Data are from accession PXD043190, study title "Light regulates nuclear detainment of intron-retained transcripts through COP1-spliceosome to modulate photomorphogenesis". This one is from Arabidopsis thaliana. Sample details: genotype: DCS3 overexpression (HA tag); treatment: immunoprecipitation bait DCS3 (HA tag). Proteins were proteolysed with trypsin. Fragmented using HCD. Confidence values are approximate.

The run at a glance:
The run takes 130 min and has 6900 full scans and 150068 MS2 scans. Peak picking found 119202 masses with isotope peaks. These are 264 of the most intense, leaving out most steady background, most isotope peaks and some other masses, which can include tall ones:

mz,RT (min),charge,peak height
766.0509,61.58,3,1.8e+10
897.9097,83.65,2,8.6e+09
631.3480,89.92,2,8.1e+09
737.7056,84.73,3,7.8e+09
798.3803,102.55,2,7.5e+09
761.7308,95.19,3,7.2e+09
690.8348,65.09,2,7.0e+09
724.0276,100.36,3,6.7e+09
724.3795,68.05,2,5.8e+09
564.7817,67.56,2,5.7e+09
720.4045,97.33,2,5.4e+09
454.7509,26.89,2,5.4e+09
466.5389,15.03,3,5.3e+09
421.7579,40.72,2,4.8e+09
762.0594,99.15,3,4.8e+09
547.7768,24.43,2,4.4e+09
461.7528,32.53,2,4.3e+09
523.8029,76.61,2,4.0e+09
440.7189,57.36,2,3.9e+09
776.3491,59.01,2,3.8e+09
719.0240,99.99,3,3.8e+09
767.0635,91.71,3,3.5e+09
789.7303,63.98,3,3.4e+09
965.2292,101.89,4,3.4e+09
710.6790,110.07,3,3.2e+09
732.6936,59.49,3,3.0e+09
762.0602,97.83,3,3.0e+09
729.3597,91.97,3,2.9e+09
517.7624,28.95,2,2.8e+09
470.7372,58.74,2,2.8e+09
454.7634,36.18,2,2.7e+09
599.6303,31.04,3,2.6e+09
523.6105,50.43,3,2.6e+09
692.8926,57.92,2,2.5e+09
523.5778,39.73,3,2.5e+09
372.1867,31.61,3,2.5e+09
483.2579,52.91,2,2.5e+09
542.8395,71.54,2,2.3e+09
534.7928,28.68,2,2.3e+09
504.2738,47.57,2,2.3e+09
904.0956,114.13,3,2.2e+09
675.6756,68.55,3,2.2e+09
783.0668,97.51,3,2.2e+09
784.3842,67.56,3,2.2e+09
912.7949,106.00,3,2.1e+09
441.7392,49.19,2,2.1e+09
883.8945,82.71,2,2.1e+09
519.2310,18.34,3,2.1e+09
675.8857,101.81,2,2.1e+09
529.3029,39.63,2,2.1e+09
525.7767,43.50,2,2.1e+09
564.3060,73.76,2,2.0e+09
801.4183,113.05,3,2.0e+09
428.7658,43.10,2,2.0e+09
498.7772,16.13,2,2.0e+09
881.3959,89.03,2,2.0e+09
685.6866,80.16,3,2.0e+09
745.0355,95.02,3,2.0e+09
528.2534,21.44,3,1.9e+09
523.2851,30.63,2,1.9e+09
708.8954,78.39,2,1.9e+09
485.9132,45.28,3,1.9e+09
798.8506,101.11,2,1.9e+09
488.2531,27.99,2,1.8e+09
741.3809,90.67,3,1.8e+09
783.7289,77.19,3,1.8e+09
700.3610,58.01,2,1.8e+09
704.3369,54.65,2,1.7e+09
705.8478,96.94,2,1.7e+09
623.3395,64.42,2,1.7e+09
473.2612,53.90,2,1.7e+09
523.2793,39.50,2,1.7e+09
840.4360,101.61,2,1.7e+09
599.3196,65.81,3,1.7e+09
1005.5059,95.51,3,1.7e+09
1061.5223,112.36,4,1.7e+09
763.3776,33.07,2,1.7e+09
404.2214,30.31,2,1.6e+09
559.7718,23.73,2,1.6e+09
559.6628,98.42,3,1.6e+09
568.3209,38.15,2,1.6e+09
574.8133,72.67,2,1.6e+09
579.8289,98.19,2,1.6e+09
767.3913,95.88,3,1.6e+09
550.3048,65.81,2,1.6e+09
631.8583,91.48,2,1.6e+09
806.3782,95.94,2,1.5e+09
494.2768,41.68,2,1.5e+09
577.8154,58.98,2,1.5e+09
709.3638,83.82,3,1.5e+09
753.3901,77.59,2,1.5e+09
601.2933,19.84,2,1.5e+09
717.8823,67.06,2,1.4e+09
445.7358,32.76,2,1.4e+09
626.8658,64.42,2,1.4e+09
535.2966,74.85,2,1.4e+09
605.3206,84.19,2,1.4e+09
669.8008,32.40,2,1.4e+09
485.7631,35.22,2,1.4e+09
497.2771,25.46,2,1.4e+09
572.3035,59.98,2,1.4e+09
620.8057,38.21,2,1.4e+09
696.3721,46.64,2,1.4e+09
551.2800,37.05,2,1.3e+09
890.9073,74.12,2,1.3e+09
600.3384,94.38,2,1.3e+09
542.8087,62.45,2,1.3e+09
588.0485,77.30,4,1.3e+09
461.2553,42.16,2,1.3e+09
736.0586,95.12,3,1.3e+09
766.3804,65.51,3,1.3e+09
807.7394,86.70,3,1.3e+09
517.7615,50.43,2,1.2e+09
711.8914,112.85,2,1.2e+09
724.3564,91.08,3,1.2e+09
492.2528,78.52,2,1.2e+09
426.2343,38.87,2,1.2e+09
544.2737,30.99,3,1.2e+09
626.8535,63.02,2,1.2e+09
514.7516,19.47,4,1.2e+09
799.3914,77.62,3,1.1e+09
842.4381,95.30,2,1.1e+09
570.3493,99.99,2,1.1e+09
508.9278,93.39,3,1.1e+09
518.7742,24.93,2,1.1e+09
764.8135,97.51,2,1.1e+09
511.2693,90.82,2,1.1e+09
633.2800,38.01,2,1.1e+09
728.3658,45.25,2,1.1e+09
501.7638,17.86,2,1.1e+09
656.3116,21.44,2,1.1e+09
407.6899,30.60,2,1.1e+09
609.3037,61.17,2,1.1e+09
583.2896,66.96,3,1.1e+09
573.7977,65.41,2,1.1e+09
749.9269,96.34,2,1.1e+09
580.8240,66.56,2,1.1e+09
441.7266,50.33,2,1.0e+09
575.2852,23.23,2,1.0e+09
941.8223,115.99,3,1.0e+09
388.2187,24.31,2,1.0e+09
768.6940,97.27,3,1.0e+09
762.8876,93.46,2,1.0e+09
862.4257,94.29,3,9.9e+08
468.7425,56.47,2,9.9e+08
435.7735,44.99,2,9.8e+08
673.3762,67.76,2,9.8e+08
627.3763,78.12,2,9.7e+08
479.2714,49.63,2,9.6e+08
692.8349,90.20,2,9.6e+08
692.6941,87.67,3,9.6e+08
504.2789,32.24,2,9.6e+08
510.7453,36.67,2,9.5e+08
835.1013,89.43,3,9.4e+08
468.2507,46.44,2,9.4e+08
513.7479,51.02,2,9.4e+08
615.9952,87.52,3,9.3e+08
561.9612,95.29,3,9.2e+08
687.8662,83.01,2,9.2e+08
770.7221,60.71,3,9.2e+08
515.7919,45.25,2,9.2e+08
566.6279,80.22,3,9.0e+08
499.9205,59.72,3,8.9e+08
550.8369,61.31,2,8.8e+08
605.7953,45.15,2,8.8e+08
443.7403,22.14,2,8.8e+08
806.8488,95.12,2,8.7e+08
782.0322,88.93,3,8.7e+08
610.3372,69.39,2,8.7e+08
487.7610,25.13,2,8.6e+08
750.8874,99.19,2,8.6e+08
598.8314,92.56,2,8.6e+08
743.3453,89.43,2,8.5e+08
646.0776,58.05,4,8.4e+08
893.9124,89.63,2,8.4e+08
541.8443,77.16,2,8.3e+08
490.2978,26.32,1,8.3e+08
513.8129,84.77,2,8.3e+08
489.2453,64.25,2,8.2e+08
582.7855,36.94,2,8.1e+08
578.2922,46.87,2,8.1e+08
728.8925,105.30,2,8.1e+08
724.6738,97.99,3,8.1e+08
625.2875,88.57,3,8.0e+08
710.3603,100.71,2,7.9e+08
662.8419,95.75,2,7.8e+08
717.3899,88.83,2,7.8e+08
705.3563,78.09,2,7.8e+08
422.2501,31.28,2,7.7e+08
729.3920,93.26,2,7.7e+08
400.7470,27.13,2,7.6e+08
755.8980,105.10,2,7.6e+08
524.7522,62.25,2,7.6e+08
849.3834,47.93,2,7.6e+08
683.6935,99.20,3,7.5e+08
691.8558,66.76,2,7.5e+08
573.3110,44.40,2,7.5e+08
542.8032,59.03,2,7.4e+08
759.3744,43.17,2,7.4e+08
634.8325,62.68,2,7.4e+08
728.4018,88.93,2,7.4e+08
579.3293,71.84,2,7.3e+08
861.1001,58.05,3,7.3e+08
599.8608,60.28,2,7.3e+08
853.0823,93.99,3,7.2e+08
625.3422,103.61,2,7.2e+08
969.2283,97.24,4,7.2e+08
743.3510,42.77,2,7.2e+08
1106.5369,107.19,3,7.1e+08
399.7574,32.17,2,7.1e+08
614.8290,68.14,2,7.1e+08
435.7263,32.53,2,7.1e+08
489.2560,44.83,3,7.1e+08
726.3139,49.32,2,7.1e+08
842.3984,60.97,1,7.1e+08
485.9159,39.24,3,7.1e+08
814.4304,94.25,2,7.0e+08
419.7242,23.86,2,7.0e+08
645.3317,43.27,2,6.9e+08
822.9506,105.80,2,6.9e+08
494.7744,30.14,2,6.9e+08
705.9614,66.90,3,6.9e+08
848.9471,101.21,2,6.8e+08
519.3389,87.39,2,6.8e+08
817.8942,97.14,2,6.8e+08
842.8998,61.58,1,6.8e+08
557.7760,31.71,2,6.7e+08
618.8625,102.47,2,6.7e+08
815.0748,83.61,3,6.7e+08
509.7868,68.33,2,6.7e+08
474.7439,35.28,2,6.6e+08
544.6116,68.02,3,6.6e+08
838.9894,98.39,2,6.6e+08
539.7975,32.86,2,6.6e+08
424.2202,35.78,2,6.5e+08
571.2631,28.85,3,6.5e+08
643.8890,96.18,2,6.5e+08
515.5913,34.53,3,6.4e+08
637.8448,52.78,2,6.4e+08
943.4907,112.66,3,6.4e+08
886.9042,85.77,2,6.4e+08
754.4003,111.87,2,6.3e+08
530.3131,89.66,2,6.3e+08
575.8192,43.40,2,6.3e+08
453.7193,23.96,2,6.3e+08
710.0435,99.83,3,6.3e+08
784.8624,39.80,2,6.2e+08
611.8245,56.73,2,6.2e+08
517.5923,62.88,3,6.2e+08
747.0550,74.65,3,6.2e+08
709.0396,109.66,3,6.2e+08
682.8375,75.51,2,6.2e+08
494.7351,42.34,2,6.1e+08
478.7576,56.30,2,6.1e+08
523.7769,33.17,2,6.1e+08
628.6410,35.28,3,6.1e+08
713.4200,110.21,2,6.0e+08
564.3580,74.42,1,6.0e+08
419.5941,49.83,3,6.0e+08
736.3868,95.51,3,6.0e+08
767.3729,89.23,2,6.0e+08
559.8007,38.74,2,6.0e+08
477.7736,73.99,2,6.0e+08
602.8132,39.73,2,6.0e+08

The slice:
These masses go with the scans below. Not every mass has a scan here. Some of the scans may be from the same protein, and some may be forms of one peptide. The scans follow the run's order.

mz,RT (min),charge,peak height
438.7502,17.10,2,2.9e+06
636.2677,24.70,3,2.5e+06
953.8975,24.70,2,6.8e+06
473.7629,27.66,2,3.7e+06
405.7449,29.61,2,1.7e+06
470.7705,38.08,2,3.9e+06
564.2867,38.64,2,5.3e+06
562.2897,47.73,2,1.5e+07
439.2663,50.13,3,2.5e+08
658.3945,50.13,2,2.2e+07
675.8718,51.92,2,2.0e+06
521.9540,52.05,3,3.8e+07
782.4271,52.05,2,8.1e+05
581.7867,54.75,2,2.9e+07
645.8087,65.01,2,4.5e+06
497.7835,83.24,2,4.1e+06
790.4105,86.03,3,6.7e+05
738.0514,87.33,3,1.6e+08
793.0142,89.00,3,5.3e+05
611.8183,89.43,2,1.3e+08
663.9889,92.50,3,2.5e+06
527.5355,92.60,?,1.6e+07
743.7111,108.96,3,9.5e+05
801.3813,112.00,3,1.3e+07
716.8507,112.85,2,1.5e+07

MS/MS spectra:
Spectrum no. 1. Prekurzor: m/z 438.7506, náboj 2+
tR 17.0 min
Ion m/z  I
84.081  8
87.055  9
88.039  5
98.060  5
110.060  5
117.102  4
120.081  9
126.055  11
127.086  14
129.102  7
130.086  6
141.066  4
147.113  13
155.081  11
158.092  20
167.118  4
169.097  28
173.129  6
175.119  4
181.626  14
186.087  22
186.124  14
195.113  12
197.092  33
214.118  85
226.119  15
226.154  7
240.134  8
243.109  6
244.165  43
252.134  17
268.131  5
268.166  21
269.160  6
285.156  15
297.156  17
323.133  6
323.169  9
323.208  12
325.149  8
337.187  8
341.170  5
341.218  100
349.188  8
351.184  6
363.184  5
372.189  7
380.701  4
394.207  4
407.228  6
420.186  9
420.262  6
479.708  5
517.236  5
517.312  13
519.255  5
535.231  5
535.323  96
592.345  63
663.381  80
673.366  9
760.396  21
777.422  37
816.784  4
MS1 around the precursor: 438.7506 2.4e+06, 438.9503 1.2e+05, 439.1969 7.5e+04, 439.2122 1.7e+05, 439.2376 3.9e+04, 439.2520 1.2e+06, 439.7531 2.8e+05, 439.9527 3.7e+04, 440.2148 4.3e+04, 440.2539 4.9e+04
Candidate sequences:
1) VNAGPPPPK: 99%
Protein: RNA-binding protein CP29B, chloroplastic (CP29B, Q9ZUU4) (or a close relative)
What each peak is: 341.218 y3; 535.323 y5; 214.118 b2; 663.381 y7; 592.345 y6; 244.165 y2; 777.422 y8; 197.092 b2-17; 186.087 internal NA; 760.396 y8-17; 268.166 y5(2+); 158.092 internal NA-28; 252.134 internal GPP; 226.119 internal AGP; 285.156 b3; 127.086 internal GP-28; 186.124 a2; 147.113 y1; 195.113 internal PP; 323.208 y3-18; 155.081 internal GP; 87.055 Imm-N; 323.169 internal AGPP; 325.149 b4-17; 349.188 internal GPPP; 84.081 Imm-K-17; 226.154 y2-18; 129.102 y1-18; 130.086 y1-17; 243.109 internal NAG; 420.262 y4-18; 268.131 b3-17; 519.255 b6-17; 380.701 y8-17(2+); 167.118 internal PP-28

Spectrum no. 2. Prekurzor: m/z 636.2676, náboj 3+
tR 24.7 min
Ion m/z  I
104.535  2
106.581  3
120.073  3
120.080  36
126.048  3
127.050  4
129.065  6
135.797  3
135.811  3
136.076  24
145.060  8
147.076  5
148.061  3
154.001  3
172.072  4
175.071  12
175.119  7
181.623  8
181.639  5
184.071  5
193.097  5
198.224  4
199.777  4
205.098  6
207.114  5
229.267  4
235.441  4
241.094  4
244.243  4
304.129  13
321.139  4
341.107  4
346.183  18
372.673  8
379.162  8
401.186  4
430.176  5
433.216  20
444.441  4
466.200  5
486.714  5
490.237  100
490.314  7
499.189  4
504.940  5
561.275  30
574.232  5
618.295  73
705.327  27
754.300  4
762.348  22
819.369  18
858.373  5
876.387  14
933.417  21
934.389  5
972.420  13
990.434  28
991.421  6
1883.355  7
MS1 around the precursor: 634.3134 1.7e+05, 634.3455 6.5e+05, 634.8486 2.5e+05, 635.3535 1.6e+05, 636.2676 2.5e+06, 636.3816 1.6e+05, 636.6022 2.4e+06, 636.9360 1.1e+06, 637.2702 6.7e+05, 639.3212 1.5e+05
Candidate sequences:
1) SSFGSSGSGYGGGGGSGAGSGNR: 99%
Protein: RNA-binding protein CP29B, chloroplastic (CP29B, Q9ZUU4)
What each peak is: 490.237 y5; 618.295 y7; 120.080 Imm-F; 561.275 y6; 990.434 y13; 705.327 y8; 136.076 Imm-Y; 762.348 y9; 933.417 y12; 433.216 y4; 346.183 y3; 819.369 y10; 876.387 y11; 972.420 y13-18; 304.129 b3-18; 175.071 b2; 145.060 internal GS; 379.162 b4; 372.673 y9-18(2+); 175.119 y1; 129.065 internal GA; 205.098 internal FG; 858.373 y11-18; 486.714 y13-18(2+); 147.076 a2; 401.186 y10-18(2+); 754.300 b9; 172.072 internal GN; 127.050 internal GS-18

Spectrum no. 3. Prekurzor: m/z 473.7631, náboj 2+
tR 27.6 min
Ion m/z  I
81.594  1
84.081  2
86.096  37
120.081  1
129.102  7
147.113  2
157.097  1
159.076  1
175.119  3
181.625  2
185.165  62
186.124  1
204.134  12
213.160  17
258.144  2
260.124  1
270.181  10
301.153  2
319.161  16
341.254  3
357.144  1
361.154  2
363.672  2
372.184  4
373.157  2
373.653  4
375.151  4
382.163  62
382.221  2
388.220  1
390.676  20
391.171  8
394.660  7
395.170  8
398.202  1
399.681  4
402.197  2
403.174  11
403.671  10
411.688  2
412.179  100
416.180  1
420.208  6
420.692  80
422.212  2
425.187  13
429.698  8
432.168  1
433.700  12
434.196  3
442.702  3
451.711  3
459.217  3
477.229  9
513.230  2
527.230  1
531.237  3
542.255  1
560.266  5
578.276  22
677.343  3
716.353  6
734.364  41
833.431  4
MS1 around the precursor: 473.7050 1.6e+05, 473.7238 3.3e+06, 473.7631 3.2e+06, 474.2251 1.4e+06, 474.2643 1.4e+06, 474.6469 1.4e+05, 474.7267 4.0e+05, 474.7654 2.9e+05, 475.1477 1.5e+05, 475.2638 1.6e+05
Candidate sequences:
1) VIGVTGTDGK: 99%
Protein: UDP-N-acetylmuramoyl-L-alanyl-D-glutamate--2,6-diaminopimelate ligase MurE homolog, chloroplastic (MURE, F4I3P9)
What each peak is: 185.165 a2; 734.364 y8; 86.096 Imm-L/I; 578.276 y6; 213.160 b2; 319.161 y3; 204.134 y2; 270.181 b3; 477.229 y5; 129.102 y1-18; 716.353 y8-18; 420.208 y4; 560.266 y6-18; 375.151 internal TGTD; 677.343 y7; 459.217 y5-18; 84.081 Imm-K-17; 147.113 y1; 402.197 y4-18; 301.153 y3-18; 258.144 internal GVT; 260.124 internal TGT; 186.124 y2-18

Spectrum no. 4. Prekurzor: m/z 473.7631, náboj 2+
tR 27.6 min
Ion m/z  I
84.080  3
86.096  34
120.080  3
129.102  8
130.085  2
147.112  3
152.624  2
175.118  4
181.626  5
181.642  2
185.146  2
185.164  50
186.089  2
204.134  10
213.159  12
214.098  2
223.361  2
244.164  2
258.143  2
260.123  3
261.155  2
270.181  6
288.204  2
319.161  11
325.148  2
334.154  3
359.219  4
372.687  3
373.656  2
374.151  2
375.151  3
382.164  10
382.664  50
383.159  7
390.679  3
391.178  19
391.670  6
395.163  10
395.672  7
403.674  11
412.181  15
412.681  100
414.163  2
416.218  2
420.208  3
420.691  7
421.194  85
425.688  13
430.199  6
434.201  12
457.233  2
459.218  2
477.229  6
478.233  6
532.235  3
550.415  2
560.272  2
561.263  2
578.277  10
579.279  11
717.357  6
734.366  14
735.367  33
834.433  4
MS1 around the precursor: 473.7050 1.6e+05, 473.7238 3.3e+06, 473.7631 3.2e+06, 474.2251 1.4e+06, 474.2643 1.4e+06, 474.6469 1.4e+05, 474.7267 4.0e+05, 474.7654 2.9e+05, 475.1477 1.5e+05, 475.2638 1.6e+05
Same precursor as scan 3 and at about the same time. The peaks in common include scan 3's b3, y1, y2, y3, y4, y5, y6 and y8.
Candidate sequences:
1) VIGVTGTDGK: 99%
Protein: UDP-N-acetylmuramoyl-L-alanyl-D-glutamate--2,6-diaminopimelate ligase MurE homolog, chloroplastic (MURE, F4I3P9)
What each peak is: 185.164 a2; 86.096 Imm-L/I; 734.366 y8; 213.159 b2; 319.161 y3; 204.134 y2; 578.277 y6; 129.102 y1-18; 270.181 b3; 477.229 y5; 420.208 y4; 260.123 internal TGT; 375.151 internal TGTD; 147.112 y1; 84.080 Imm-K-17; 258.143 internal GVT; 459.218 y5-18; 560.272 y6-18; 130.085 y1-17

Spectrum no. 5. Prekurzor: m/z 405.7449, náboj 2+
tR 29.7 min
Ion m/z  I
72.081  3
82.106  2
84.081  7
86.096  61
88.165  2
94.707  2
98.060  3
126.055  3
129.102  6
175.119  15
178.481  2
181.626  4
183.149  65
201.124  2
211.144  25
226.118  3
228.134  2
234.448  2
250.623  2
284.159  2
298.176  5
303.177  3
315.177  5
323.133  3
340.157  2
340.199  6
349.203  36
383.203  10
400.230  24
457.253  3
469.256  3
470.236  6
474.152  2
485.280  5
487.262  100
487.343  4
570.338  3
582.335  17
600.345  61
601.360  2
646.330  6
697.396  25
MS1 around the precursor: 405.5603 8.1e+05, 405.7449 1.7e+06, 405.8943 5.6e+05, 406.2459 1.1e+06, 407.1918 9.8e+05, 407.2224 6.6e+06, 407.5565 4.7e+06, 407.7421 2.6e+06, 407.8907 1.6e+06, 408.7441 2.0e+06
Candidate sequences:
1) LPISPQR: 99%
Protein: Protein STRICTOSIDINE SYNTHASE-LIKE 10 (SSL10, Q4V3D9)
What each peak is: 487.262 y4; 183.149 a2; 600.345 y5; 86.096 Imm-L/I; 349.203 y6(2+); 211.144 b2; 697.396 y6; 400.230 y3; 582.335 y5-18; 175.119 y1; 383.203 y3-17; 470.236 y4-17; 340.199 y6-18(2+); 298.176 internal PIS; 226.118 internal PQ; 469.256 y4-18; 303.177 y2; 201.124 internal IS

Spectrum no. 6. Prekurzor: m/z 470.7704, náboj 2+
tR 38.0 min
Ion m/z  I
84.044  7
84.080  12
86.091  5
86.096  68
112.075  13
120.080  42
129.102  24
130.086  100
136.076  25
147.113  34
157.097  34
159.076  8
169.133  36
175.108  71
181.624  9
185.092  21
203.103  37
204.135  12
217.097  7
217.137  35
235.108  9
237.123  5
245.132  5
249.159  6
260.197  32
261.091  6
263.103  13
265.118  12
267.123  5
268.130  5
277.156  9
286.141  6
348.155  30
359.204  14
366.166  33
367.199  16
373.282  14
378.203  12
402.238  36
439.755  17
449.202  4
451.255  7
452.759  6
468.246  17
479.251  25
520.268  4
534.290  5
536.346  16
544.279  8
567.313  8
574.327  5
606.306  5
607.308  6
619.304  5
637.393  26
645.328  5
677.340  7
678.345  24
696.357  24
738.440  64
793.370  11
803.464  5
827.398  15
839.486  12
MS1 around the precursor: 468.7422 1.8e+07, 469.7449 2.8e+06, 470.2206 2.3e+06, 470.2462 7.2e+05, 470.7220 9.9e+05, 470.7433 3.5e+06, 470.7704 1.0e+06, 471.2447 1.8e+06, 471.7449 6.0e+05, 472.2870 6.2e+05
Candidate sequences:
1) TTTTYLIK: 99%
Protein: UDP-N-acetylmuramoyl-L-alanyl-D-glutamate--2,6-diaminopimelate ligase MurE homolog, chloroplastic (MURE, F4I3P9)
What each peak is: 130.086 y1-17; 175.108 a2; 86.096 Imm-L/I; 738.440 y6; 203.103 b2; 147.113 y1; 366.166 internal TTY; 260.197 y2; 348.155 internal TTY-18; 637.393 y5; 479.251 internal TTYL; 136.076 Imm-Y; 129.102 y1-18; 185.092 b2-18; 536.346 y4; 373.282 y3; 839.486 y7; 84.080 Imm-K-17; 265.118 internal TY; 378.203 internal TYL; 277.156 internal YL; 286.141 b3-18; 249.159 internal YL-28; 237.123 internal TY-28
Apparently also in the isolation window: IMEVTYGK, 2+, precursor 470.74. Ions: 204.135 y2; 245.132 b2; 367.199 y3; 468.246 y4; 567.313 y5; 696.357 y6; 827.398 y7

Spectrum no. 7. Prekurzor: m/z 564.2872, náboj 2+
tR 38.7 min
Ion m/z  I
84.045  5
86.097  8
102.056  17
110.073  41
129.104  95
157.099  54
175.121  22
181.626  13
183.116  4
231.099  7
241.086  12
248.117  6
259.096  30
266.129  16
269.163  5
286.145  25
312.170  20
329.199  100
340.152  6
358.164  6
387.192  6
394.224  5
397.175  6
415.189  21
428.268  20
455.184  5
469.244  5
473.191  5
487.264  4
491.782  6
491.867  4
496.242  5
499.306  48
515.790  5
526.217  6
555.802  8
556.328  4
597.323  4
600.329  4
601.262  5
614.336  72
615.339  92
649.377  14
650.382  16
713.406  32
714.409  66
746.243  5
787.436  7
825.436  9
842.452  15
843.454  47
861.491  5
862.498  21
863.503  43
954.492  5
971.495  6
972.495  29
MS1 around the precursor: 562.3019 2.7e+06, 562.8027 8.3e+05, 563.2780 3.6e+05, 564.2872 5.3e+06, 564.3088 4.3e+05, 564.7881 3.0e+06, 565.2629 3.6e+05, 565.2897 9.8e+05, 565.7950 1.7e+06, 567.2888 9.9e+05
Candidate sequences:
1) GVEEVDAVPGR: 99%
Protein: UDP-N-acetylmuramoyl-L-alanyl-D-glutamate--2,6-diaminopimelate ligase MurE homolog, chloroplastic (MURE, F4I3P9)
What each peak is: 329.199 y3; 129.104 a2; 614.336 y6; 157.099 b2; 499.306 y5; 713.406 y7; 259.096 internal EE; 286.145 b3; 175.121 y1; 415.189 b4; 428.268 y4; 312.170 y3-17; 102.056 Imm-E; 842.452 y8; 241.086 internal EE-18; 231.099 internal EE-28; 358.164 internal VEE; 971.495 y9; 397.175 b4-18; 387.192 a4; 84.045 Imm-E-18

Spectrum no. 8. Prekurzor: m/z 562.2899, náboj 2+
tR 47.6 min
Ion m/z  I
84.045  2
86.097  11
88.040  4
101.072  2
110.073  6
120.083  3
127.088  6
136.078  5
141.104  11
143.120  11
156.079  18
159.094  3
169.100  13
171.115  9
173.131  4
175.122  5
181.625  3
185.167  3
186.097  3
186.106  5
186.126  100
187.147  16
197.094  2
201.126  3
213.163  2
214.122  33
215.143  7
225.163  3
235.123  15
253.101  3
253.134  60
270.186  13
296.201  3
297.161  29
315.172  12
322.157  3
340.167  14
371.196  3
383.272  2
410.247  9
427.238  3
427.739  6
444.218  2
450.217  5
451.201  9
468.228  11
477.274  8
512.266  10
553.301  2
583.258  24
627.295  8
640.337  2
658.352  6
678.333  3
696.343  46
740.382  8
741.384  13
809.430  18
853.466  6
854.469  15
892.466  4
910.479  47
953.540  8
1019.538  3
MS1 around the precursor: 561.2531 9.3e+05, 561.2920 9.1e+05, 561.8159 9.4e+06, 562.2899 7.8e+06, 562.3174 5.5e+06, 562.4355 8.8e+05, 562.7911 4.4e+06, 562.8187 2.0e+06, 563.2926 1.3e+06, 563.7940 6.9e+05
Candidate sequences:
1) NVTILDQSPH: 99%
Protein: 2-methyl-6-phytyl-1,4-hydroquinone methyltransferase, chloroplastic (VTE3, Q9LY74)
What each peak is: 186.126 a2; 253.134 y2; 910.479 y8; 696.343 y6; 214.122 b2; 297.161 b3-18; 583.258 y5; 156.079 y1; 809.430 y7; 187.147 internal TI-28; 235.123 y2-18; 340.167 y3; 315.172 b3; 86.097 Imm-L/I; 468.228 y4; 410.247 b4-18; 451.201 y4-17; 215.143 internal TI; 110.073 Imm-H; 450.217 y4-18; 173.131 internal VT-28; 892.466 y8-18; 88.040 Imm-D; 201.126 internal VT; 678.333 y6-18; 322.157 y3-18; 84.045 Imm-Q-17; 444.218 internal LDQS; 101.072 Imm-Q; 197.094 b2-17

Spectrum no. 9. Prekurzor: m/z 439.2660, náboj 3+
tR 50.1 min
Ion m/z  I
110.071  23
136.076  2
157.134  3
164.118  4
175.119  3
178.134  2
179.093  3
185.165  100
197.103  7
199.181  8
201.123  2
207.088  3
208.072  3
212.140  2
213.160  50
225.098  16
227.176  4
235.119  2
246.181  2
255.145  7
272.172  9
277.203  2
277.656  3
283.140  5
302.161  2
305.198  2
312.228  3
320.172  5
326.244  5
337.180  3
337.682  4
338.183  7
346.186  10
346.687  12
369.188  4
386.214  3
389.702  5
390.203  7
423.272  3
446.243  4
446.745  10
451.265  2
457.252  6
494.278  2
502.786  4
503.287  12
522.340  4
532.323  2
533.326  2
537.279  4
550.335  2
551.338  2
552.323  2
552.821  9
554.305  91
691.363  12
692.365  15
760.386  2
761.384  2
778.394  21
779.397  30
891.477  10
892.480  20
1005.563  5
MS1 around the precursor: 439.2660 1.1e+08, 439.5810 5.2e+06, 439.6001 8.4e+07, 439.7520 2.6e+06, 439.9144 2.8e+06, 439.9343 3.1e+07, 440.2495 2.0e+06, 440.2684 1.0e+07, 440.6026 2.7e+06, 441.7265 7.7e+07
Candidate sequences:
1) VLLVLDDVSSKK: 25%
Protein: ADP-ribosyl cyclase/cyclic ADP-ribose hydrolase (C24_LOCUS7906, A0A5S9WYW8), if the peptide is right
What each peak is: 185.165 a2; 213.160 b2; 778.394 y7; 891.477 y8; 389.702 y7(2+); 326.244 b3; 446.243 y8(2+); 552.323 y10(2+); 760.386 y7-18

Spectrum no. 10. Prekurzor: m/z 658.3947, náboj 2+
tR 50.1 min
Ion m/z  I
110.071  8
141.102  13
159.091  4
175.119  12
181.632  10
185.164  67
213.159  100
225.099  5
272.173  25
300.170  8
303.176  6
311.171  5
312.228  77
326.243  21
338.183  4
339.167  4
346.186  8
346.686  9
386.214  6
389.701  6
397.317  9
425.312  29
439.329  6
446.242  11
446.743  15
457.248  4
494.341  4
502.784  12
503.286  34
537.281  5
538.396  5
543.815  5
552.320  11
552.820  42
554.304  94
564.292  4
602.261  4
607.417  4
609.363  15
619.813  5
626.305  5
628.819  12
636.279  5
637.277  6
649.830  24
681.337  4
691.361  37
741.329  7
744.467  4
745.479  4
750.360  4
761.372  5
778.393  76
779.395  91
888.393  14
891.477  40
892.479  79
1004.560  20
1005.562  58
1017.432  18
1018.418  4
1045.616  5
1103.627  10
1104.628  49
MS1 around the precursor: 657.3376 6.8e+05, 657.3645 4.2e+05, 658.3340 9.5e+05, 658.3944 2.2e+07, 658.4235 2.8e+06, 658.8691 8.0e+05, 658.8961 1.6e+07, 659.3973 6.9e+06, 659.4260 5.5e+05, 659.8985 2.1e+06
Candidate sequences: unknown

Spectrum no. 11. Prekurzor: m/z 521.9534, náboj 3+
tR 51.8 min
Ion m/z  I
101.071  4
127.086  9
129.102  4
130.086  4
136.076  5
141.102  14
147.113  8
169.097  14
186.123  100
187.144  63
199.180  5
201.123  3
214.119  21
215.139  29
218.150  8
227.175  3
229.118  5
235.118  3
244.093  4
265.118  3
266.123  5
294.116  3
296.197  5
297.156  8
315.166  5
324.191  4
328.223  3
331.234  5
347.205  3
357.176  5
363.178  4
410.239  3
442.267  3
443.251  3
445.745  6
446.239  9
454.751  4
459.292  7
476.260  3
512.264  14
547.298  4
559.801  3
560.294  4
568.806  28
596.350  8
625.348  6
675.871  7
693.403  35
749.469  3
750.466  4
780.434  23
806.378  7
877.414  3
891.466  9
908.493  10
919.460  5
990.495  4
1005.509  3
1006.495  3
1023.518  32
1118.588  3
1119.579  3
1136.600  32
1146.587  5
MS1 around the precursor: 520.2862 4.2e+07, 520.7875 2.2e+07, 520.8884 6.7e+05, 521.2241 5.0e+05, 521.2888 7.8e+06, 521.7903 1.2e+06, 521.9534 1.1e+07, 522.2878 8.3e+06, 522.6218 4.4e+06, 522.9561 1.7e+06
Compared with scan 8, the neutral mass is about 440.27 Da heavier. The peaks in common include that scan's b2 and b3. Shifted by that mass: that scan's y1 to 596.350 (y5 here), y2 to 693.403 (y6 here), y3 to 780.434 (y7 here), y4 to 908.493 (y8 here), y5 to 1023.518 (y9 here).
Candidate sequences:
1) NVTILDQSPHQLAK: 99%
Protein: 2-methyl-6-phytyl-1,4-hydroquinone methyltransferase, chloroplastic (VTE3, Q9LY74)
What each peak is: 186.123 a2; 187.144 internal TI-28; 693.403 y6; 1136.600 y10; 1023.518 y9; 215.139 internal TI; 568.806 y10(2+); 780.434 y7; 214.119 b2; 512.264 y9(2+); 908.493 y8; 891.466 y8-17; 446.239 y8-17(2+); 297.156 b3-18; 596.350 y5; 218.150 y2; 147.113 y1; 675.871 y12(2+); 459.292 y4; 625.348 y11(2+); 445.745 y8-18(2+); 199.180 internal IL-28; 331.234 y3; 229.118 internal LD; 315.166 b3; 266.123 internal HQ; 357.176 internal LDQ; 560.294 y10-17(2+); 454.751 y8(2+); 130.086 y1-17; 244.093 internal DQ; 129.102 y1-18; 547.298 internal PHQLA; 101.071 Imm-Q; 363.178 internal PHQ; 235.118 internal PH; 328.223 internal TIL; 559.801 y10-18(2+); 443.251 internal TILD; 201.123 y2-17; 442.267 y4-17; 476.260 internal PHQL; 1006.495 y9-17; 227.175 internal IL; 1119.579 y10-17; 347.205 y6(2+); 1118.588 y10-18; 410.239 b4-18; 1005.509 y9-18

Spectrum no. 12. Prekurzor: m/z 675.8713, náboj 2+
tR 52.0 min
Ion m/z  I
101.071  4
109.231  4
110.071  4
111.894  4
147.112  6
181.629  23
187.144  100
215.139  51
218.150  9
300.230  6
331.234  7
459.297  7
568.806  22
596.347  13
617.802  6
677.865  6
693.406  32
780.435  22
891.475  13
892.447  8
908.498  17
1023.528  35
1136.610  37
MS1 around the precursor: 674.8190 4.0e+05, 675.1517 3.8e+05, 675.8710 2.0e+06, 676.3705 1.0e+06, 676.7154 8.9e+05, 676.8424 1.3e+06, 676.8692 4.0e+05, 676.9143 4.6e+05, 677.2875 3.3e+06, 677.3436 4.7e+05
Relative to scan 11, this peptide measures about 213.11 Da lighter. The peaks in common include scan 11's y4, y5, y6, y7, y8, y9, y10 and y10(2+).
Candidate sequences:
1) TILDQSPHQLAK: 99%
Protein: 2-methyl-6-phytyl-1,4-hydroquinone methyltransferase, chloroplastic (VTE3, Q9LY74)
What each peak is: 187.144 a2; 215.139 b2; 1136.610 y10; 1023.528 y9; 693.406 y6; 568.806 y10(2+); 780.435 y7; 908.498 y8; 891.475 y8-17; 596.347 y5; 218.150 y2; 892.447 b8; 459.297 y4; 331.234 y3; 300.230 a3; 147.112 y1; 101.071 Imm-Q; 110.071 Imm-H

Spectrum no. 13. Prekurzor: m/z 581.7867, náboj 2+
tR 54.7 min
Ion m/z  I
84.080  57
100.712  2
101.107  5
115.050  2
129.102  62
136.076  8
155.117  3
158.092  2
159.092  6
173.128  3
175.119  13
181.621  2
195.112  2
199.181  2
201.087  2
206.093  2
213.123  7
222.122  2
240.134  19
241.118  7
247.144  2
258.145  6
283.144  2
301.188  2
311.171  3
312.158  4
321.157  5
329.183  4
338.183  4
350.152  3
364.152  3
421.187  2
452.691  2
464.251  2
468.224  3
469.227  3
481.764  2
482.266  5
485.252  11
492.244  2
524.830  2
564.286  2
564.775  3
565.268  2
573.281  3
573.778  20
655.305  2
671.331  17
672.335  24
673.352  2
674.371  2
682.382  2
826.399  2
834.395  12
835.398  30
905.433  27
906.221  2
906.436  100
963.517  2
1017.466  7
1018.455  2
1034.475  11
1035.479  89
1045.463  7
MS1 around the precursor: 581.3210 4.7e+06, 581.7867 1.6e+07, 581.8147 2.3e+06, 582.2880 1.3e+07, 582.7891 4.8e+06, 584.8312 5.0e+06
Candidate sequences:
1) KEAYWFYR: 99%
Protein: 2-methyl-6-phytyl-1,4-hydroquinone methyltransferase, chloroplastic (VTE3, Q9LY74)
What each peak is: 84.080 Imm-K-17; 905.433 y6; 240.134 b2-18; 671.331 y4; 175.119 y1; 834.395 y5; 485.252 y3; 1034.475 y7; 136.076 Imm-Y; 241.118 b2-17; 159.092 Imm-W; 258.145 b2; 321.157 y2-17; 101.107 a1; 338.183 y2; 312.158 b3-17; 329.183 b3; 468.224 y3-17; 573.281 precursor-17(2+); 364.152 internal EAY; 311.171 b3-18; 464.251 a4; 421.187 internal AYW; 492.244 b4; 158.092 y1-17; 301.188 a3

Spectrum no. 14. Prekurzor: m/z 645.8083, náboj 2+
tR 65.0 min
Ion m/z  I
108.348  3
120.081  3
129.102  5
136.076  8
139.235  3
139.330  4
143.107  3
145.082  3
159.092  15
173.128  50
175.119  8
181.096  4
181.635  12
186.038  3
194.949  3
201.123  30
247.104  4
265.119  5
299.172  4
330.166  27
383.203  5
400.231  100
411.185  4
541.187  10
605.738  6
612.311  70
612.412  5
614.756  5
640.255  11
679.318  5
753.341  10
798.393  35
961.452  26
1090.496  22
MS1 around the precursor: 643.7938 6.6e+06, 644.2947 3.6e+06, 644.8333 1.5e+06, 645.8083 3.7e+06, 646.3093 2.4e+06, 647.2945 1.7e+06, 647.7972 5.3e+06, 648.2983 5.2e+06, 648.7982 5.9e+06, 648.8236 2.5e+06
Candidate sequences:
1) SIEYWPDPQR: 99%
Protein: 2-methyl-6-phytyl-1,4-hydroquinone methyltransferase, chloroplastic (VTE3, Q9LY74)
What each peak is: 400.231 y3; 612.311 y5; 173.128 a2; 798.393 y6; 201.123 b2; 330.166 b3; 961.452 y7; 1090.496 y8; 159.092 Imm-W; 136.076 Imm-Y; 175.119 y1; 383.203 y3-17

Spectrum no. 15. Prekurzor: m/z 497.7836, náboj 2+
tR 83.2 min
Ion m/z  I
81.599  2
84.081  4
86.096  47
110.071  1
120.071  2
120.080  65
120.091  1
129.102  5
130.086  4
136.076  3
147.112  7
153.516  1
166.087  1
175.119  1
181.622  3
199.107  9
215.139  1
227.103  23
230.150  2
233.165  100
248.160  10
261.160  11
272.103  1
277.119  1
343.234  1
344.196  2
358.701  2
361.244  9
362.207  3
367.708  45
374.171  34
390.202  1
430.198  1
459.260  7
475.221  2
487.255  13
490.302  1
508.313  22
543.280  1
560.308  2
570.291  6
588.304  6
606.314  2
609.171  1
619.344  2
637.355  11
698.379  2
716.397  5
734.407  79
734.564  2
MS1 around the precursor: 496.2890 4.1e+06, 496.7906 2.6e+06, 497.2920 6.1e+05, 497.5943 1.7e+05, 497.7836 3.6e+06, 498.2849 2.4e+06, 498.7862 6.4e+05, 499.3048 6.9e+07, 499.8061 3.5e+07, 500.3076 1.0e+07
Candidate sequences:
1) FIPEFLTK: 99%
Protein: Photosystem I chlorophyll a/b-binding protein 2, chloroplastic (LHCA2, Q9SYW8)
What each peak is: 233.165 a2; 734.407 y6; 120.080 Imm-F; 86.096 Imm-L/I; 367.708 y6(2+); 374.171 internal PEF; 227.103 internal PE; 508.313 y4; 487.255 b4; 637.355 y5; 261.160 b2; 248.160 y2; 199.107 internal PE-28; 361.244 y3; 459.260 a4; 147.112 y1; 588.304 internal PEFLT; 716.397 y6-18; 129.102 y1-18; 84.081 Imm-K-17; 130.086 y1-17; 362.207 internal FLT; 230.150 y2-18; 619.344 y5-18; 358.701 y6-18(2+); 344.196 internal FLT-18; 490.302 y4-18; 390.202 internal EFL; 343.234 y3-18; 277.119 internal EF; 215.139 internal LT

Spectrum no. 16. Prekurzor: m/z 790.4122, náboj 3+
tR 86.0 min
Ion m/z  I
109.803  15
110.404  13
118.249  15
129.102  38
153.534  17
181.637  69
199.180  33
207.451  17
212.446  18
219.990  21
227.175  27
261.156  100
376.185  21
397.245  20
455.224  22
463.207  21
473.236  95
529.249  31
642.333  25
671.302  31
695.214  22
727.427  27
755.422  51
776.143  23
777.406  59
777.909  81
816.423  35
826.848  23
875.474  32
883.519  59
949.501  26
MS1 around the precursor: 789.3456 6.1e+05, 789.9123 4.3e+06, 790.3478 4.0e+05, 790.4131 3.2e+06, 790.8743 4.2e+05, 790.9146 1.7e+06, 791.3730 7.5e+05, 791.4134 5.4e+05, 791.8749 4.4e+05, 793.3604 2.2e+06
Candidate sequences:
1) RWADIIKPGSVNTDPVFPN[+0.9840]NK: 85%
Protein: Photosystem I chlorophyll a/b-binding protein 2, chloroplastic (LHCA2, Q9SYW8)
What each peak is: 261.156 y2; 473.236 y4; 777.909 b14(2+)+i; 883.519 b7; 777.406 b14(2+); 755.422 b6; 129.102 y1-18; 816.423 y7; 199.180 internal II-28; 875.474 b16(2+); 529.249 b4; 227.175 internal II; 727.427 a6; 642.333 b5; 455.224 y4-18; 376.185 y3

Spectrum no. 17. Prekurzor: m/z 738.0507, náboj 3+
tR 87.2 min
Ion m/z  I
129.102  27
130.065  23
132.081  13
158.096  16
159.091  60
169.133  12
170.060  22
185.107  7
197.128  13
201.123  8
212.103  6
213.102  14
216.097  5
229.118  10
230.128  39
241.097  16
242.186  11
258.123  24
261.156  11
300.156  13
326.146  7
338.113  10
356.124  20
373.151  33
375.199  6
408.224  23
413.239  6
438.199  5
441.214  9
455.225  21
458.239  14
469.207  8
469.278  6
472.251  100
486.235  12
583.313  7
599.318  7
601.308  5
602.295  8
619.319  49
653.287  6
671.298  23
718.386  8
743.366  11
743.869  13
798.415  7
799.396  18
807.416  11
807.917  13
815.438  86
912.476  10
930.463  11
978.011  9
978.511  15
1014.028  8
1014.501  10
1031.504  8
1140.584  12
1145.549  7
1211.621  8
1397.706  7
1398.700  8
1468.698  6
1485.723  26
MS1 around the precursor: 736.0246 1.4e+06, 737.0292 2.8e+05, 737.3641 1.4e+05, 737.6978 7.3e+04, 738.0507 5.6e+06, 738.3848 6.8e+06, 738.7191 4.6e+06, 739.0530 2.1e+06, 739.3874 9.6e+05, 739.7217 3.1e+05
Candidate sequences:
1) WADIIKPGSVNTDPVFPNNK: 99%
Protein: Photosystem I chlorophyll a/b-binding protein 2, chloroplastic (LHCA2, Q9SYW8)
What each peak is: 472.251 y4; 815.438 y7; 159.091 Imm-W; 619.319 y5; 230.128 a2; 373.151 b3; 129.102 y1-18; 1485.723 y14; 258.123 b2; 408.224 y7(2+); 455.225 y4-17; 978.511 y18(2+)+i; 458.239 a4; 743.869 y14(2+)+i; 197.128 internal PV; 300.156 internal ADI; 807.917 y15(2+)+i; 486.235 b4; 169.133 internal PV-28; 242.186 internal IK; 743.366 y14(2+); 930.463 y8; 807.416 y15(2+); 261.156 y2; 229.118 internal DI; 1014.501 y9-17; 978.011 y18(2+); 1031.504 y9; 1398.700 b13+i; 602.295 y5-17; 718.386 y6; 201.123 internal DI-28; 326.146 internal PNN; 1145.549 y10; 1397.706 b13; 599.318 b5; 798.415 y7-17; 375.199 y3; 1468.698 y14-17; 212.103 internal PN; 413.239 internal ADII; 216.097 internal NT

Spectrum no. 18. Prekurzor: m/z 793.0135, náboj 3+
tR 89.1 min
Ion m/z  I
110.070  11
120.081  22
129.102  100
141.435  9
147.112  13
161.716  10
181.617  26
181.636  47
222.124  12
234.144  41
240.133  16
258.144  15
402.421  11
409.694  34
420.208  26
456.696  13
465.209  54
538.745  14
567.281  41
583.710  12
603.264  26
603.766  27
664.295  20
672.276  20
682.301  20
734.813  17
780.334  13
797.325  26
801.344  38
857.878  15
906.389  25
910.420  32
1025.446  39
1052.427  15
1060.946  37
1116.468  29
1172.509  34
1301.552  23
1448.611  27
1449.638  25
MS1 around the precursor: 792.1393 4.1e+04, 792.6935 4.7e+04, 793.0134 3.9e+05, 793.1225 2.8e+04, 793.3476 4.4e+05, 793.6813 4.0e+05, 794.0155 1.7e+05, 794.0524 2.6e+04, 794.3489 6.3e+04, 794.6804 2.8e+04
Candidate sequences:
1) KEFGSDHQFEFDLDDFGESK: 99%
Protein: UDP-N-acetylmuramoyl-L-alanyl-D-glutamate--2,6-diaminopimelate ligase MurE homolog, chloroplastic (MURE, F4I3P9)
What each peak is: 129.102 y1-18; 465.209 b8(2+); 567.281 y5; 234.144 y2; 1025.446 y9; 801.344 b7; 1172.509 y10; 910.420 y8; 1116.468 y19-17(2+); 1448.611 y12; 603.766 b10(2+)+i; 603.264 b10(2+); 420.208 y4; 797.325 y7; 906.389 y15-17(2+); 1301.552 y11; 120.081 Imm-F; 664.295 b6; 682.301 y6; 240.133 b2-18; 258.144 b2; 538.745 b9(2+); 456.696 b8-17(2+); 147.112 y1; 780.334 y13-17(2+); 110.070 Imm-H

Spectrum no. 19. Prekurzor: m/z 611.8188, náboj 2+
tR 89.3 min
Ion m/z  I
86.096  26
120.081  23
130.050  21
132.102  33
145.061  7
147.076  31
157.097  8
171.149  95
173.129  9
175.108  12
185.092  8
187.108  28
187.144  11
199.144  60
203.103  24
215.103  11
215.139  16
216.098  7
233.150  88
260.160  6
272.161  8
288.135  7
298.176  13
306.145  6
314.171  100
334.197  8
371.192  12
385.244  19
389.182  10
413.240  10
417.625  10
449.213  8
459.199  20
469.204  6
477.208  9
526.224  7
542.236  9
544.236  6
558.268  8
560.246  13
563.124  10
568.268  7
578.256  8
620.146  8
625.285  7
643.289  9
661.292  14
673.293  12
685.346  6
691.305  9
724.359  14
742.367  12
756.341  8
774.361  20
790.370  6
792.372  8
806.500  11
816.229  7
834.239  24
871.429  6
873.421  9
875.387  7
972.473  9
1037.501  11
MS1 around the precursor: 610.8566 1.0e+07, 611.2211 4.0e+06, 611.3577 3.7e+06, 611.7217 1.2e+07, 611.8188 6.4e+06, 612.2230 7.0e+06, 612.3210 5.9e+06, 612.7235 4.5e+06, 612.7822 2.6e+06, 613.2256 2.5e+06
Candidate sequences:
1) VVDVGGGTGFTTL: 99%
Protein: 2-methyl-6-phytyl-1,4-hydroquinone methyltransferase, chloroplastic (VTE3, Q9LY74)
What each peak is: 314.171 b3; 171.149 a2; 233.150 y2; 199.144 b2; 132.102 y1; 187.108 internal VD-28; 86.096 Imm-L/I; 203.103 internal TT; 120.081 Imm-F; 385.244 a4; 215.139 y2-18; 724.359 b9-18; 742.367 b9; 175.108 internal TT-28; 371.192 internal VDVG; 215.103 internal VD; 413.240 b4; 972.473 b11-18; 157.097 internal VG; 185.092 internal TT-18; 334.197 y3; 216.098 internal GGT; 288.135 internal TGF-18; 871.429 b10-18; 306.145 internal TGF; 685.346 b8

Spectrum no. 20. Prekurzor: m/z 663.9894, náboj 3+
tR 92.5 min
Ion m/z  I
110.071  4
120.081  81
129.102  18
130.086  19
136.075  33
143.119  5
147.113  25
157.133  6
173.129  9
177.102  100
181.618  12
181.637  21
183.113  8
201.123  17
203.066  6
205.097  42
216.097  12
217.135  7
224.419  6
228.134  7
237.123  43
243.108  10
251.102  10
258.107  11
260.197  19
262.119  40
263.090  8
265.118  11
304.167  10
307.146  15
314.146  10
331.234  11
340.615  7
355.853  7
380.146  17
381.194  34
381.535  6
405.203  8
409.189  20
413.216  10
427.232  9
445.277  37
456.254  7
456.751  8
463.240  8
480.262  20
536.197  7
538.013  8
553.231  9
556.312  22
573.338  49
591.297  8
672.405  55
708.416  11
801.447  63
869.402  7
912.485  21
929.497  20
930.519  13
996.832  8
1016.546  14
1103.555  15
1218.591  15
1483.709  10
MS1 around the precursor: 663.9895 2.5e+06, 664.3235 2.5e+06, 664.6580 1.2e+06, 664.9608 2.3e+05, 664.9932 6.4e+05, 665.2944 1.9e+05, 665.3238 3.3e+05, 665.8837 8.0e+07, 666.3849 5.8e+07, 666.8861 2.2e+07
Candidate sequences:
1) GFGFVTYDSSQEVQNAIK: 99%
Protein: RNA-binding protein CP29B, chloroplastic (CP29B, Q9ZUU4)
What each peak is: 177.102 a2; 120.081 Imm-F; 801.447 y7; 672.405 y6; 573.338 y5; 237.123 internal TY-28; 205.097 b2; 262.119 b3; 445.277 y4; 381.194 a4; 136.075 Imm-Y; 147.113 y1; 556.312 y5-17; 912.485 y8-17; 929.497 y8; 409.189 b4; 260.197 y2; 130.086 y1-17; 129.102 y1-18; 380.146 internal TYD; 201.123 internal VT; 1218.591 y11; 1016.546 y9; 216.097 internal SQ; 265.118 internal TY; 331.234 y3; 258.107 internal QE; 304.167 internal GFV; 314.146 internal QNA; 243.108 internal QN; 413.216 internal VQNA; 173.129 internal VT-28; 427.232 internal QNAI; 591.297 b6-18; 183.113 internal VT-18; 456.254 y8-18(2+); 228.134 internal VQ; 203.066 internal DS

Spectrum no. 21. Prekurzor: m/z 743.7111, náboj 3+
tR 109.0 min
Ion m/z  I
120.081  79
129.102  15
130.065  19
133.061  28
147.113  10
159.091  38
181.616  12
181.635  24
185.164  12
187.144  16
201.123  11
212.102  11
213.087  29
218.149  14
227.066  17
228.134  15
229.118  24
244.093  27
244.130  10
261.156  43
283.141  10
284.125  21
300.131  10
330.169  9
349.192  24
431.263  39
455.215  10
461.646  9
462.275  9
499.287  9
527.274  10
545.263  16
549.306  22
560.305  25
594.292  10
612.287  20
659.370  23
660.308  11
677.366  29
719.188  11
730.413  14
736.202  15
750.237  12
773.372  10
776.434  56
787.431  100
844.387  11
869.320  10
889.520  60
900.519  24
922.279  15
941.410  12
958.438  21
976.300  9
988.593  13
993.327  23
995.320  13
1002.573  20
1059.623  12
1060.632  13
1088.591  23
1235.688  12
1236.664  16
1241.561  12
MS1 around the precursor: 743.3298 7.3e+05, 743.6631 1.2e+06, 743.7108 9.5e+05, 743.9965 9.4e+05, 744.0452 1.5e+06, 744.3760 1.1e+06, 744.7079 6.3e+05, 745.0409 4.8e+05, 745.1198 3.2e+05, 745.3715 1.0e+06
Candidate sequences:
1) LDTPNATMNPDAVLVQSLMAK: 99%
Protein: UDP-N-acetylmuramoyl-L-alanyl-D-glutamate--2,6-diaminopimelate ligase MurE homolog, chloroplastic (MURE, F4I3P9)
What each peak is: 889.520 y8; 776.434 y7; 677.366 y6; 229.118 b2; 349.192 y3; 549.306 y5; 958.438 b9; 284.125 internal PDA; 129.102 y1-18; 218.149 y2; 1060.632 y10+i; 988.593 y9; 1059.623 y10; 941.410 b9-17; 1241.561 b12; 844.387 b8; 201.123 a2; 283.141 internal PNA; 594.292 b6-18; 147.113 y1; 462.275 y4; 330.169 b3

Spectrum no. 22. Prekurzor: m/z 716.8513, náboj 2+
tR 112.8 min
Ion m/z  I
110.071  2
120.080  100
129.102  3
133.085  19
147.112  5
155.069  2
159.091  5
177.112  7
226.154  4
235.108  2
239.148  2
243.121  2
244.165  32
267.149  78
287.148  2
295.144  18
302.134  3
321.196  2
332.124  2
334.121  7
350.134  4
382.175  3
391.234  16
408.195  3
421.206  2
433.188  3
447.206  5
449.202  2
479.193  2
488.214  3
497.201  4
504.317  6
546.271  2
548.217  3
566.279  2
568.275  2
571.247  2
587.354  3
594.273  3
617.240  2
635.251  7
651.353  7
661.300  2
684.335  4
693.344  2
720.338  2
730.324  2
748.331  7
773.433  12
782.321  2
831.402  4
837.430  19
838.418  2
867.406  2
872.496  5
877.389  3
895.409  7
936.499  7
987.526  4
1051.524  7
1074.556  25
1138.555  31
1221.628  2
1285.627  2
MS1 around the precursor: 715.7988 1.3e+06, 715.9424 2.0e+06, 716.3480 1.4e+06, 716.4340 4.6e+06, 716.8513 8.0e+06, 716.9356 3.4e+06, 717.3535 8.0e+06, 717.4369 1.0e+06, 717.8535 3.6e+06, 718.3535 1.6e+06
Candidate sequences:
1) FFSDVWM[+15.9949]LFPK: 99%
Protein: 2-methyl-6-phytyl-1,4-hydroquinone methyltransferase, chloroplastic (VTE3, Q9LY74)
What each peak is: 120.080 Imm-F; 267.149 a2; 244.165 y2; 1138.555 y9; 1074.556 y9-64; 837.430 y6; 295.144 b2; 391.234 y3; 773.433 y6-64; 651.353 y5; 936.499 y7; 1051.524 y8; 334.121 internal WM[+15.9949]; 504.317 y4; 147.112 y1; 447.206 internal WM[+15.9949]L; 872.496 y7-64; 159.091 Imm-W; 350.134 internal FSD; 226.154 y2-18; 987.526 y8-64; 497.201 b4; 587.354 y5-64; 302.134 internal SDV; 129.102 y1-18; 594.273 internal WM[+15.9949]LF; 548.217 internal DVWM[+15.9949]; 382.175 b3; 408.195 internal M[+15.9949]LF; 488.214 internal SDVW; 433.188 internal VWM[+15.9949]; 1285.627 y10; 546.271 internal VWM[+15.9949]L; 1221.628 y10-64; 449.202 internal FSDV; 332.124 internal FSD-18; 235.108 internal FS; 479.193 b4-18

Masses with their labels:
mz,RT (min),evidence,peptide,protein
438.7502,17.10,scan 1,VNAGPPPPK,CP29B (or a close relative)
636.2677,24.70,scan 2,SSFGSSGSGYGGGGGSGAGSGNR,CP29B
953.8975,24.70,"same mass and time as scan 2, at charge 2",SSFGSSGSGYGGGGGSGAGSGNR,CP29B
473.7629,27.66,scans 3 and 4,VIGVTGTDGK,MURE
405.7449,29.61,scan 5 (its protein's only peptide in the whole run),LPISPQR,SSL10 (rests on one peptide)
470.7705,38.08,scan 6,TTTTYLIK,MURE
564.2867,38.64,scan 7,GVEEVDAVPGR,MURE
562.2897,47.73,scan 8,NVTILDQSPH,VTE3
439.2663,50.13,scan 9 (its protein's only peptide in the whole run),VLLVLDDVSSKK (only a guess),"ADP-ribosyl cyclase/cyclic ADP-ribose hydrolase (A0A5S9WYW8), if the peptide is right (rests on one peptide)"
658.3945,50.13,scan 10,unassigned,-
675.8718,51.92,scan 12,TILDQSPHQLAK,VTE3
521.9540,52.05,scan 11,NVTILDQSPHQLAK,VTE3
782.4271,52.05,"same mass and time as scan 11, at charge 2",NVTILDQSPHQLAK,VTE3
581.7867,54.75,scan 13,KEAYWFYR,VTE3
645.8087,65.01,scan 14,SIEYWPDPQR,VTE3
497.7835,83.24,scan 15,FIPEFLTK,LHCA2
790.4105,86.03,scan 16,RWADIIKPGSVNTDPVFPN[+0.9840]NK,LHCA2
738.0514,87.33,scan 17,WADIIKPGSVNTDPVFPNNK,LHCA2
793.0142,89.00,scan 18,KEFGSDHQFEFDLDDFGESK,MURE
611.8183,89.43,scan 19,VVDVGGGTGFTTL,VTE3
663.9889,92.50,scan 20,GFGFVTYDSSQEVQNAIK,CP29B
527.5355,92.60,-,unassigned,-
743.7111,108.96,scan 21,LDTPNATMNPDAVLVQSLMAK,MURE
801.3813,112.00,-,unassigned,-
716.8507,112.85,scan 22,FFSDVWM[+15.9949]LFPK,VTE3

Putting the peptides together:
- Scans 1, 2 and 20: 3 peptides of RNA-binding protein CP29B, chloroplastic (CP29B, Q9ZUU4). These scans cover residues 164-172, 183-205 and 246-263 of its 289 residues. 1 of the peptides could also come from a close relative.
- Scans 3, 4, 6, 7, 18 and 21: 5 peptides of UDP-N-acetylmuramoyl-L-alanyl-D-glutamate--2,6-diaminopimelate ligase MurE homolog, chloroplastic (MURE, F4I3P9). These scans cover residues 212-231, 346-363, 389-409 and 570-580 of its 772 residues.
- Scans 8, 11, 12, 13, 14, 19 and 22: 7 peptides of 2-methyl-6-phytyl-1,4-hydroquinone methyltransferase, chloroplastic (VTE3, Q9LY74). These scans cover residues 71-78, 114-126, 136-149, 184-193 and 223-233 of its 338 residues.
- Scans 15, 16 and 17: 3 peptides of Photosystem I chlorophyll a/b-binding protein 2, chloroplastic (LHCA2, Q9SYW8). These scans cover residues 109-116 and 155-175 of its 257 residues.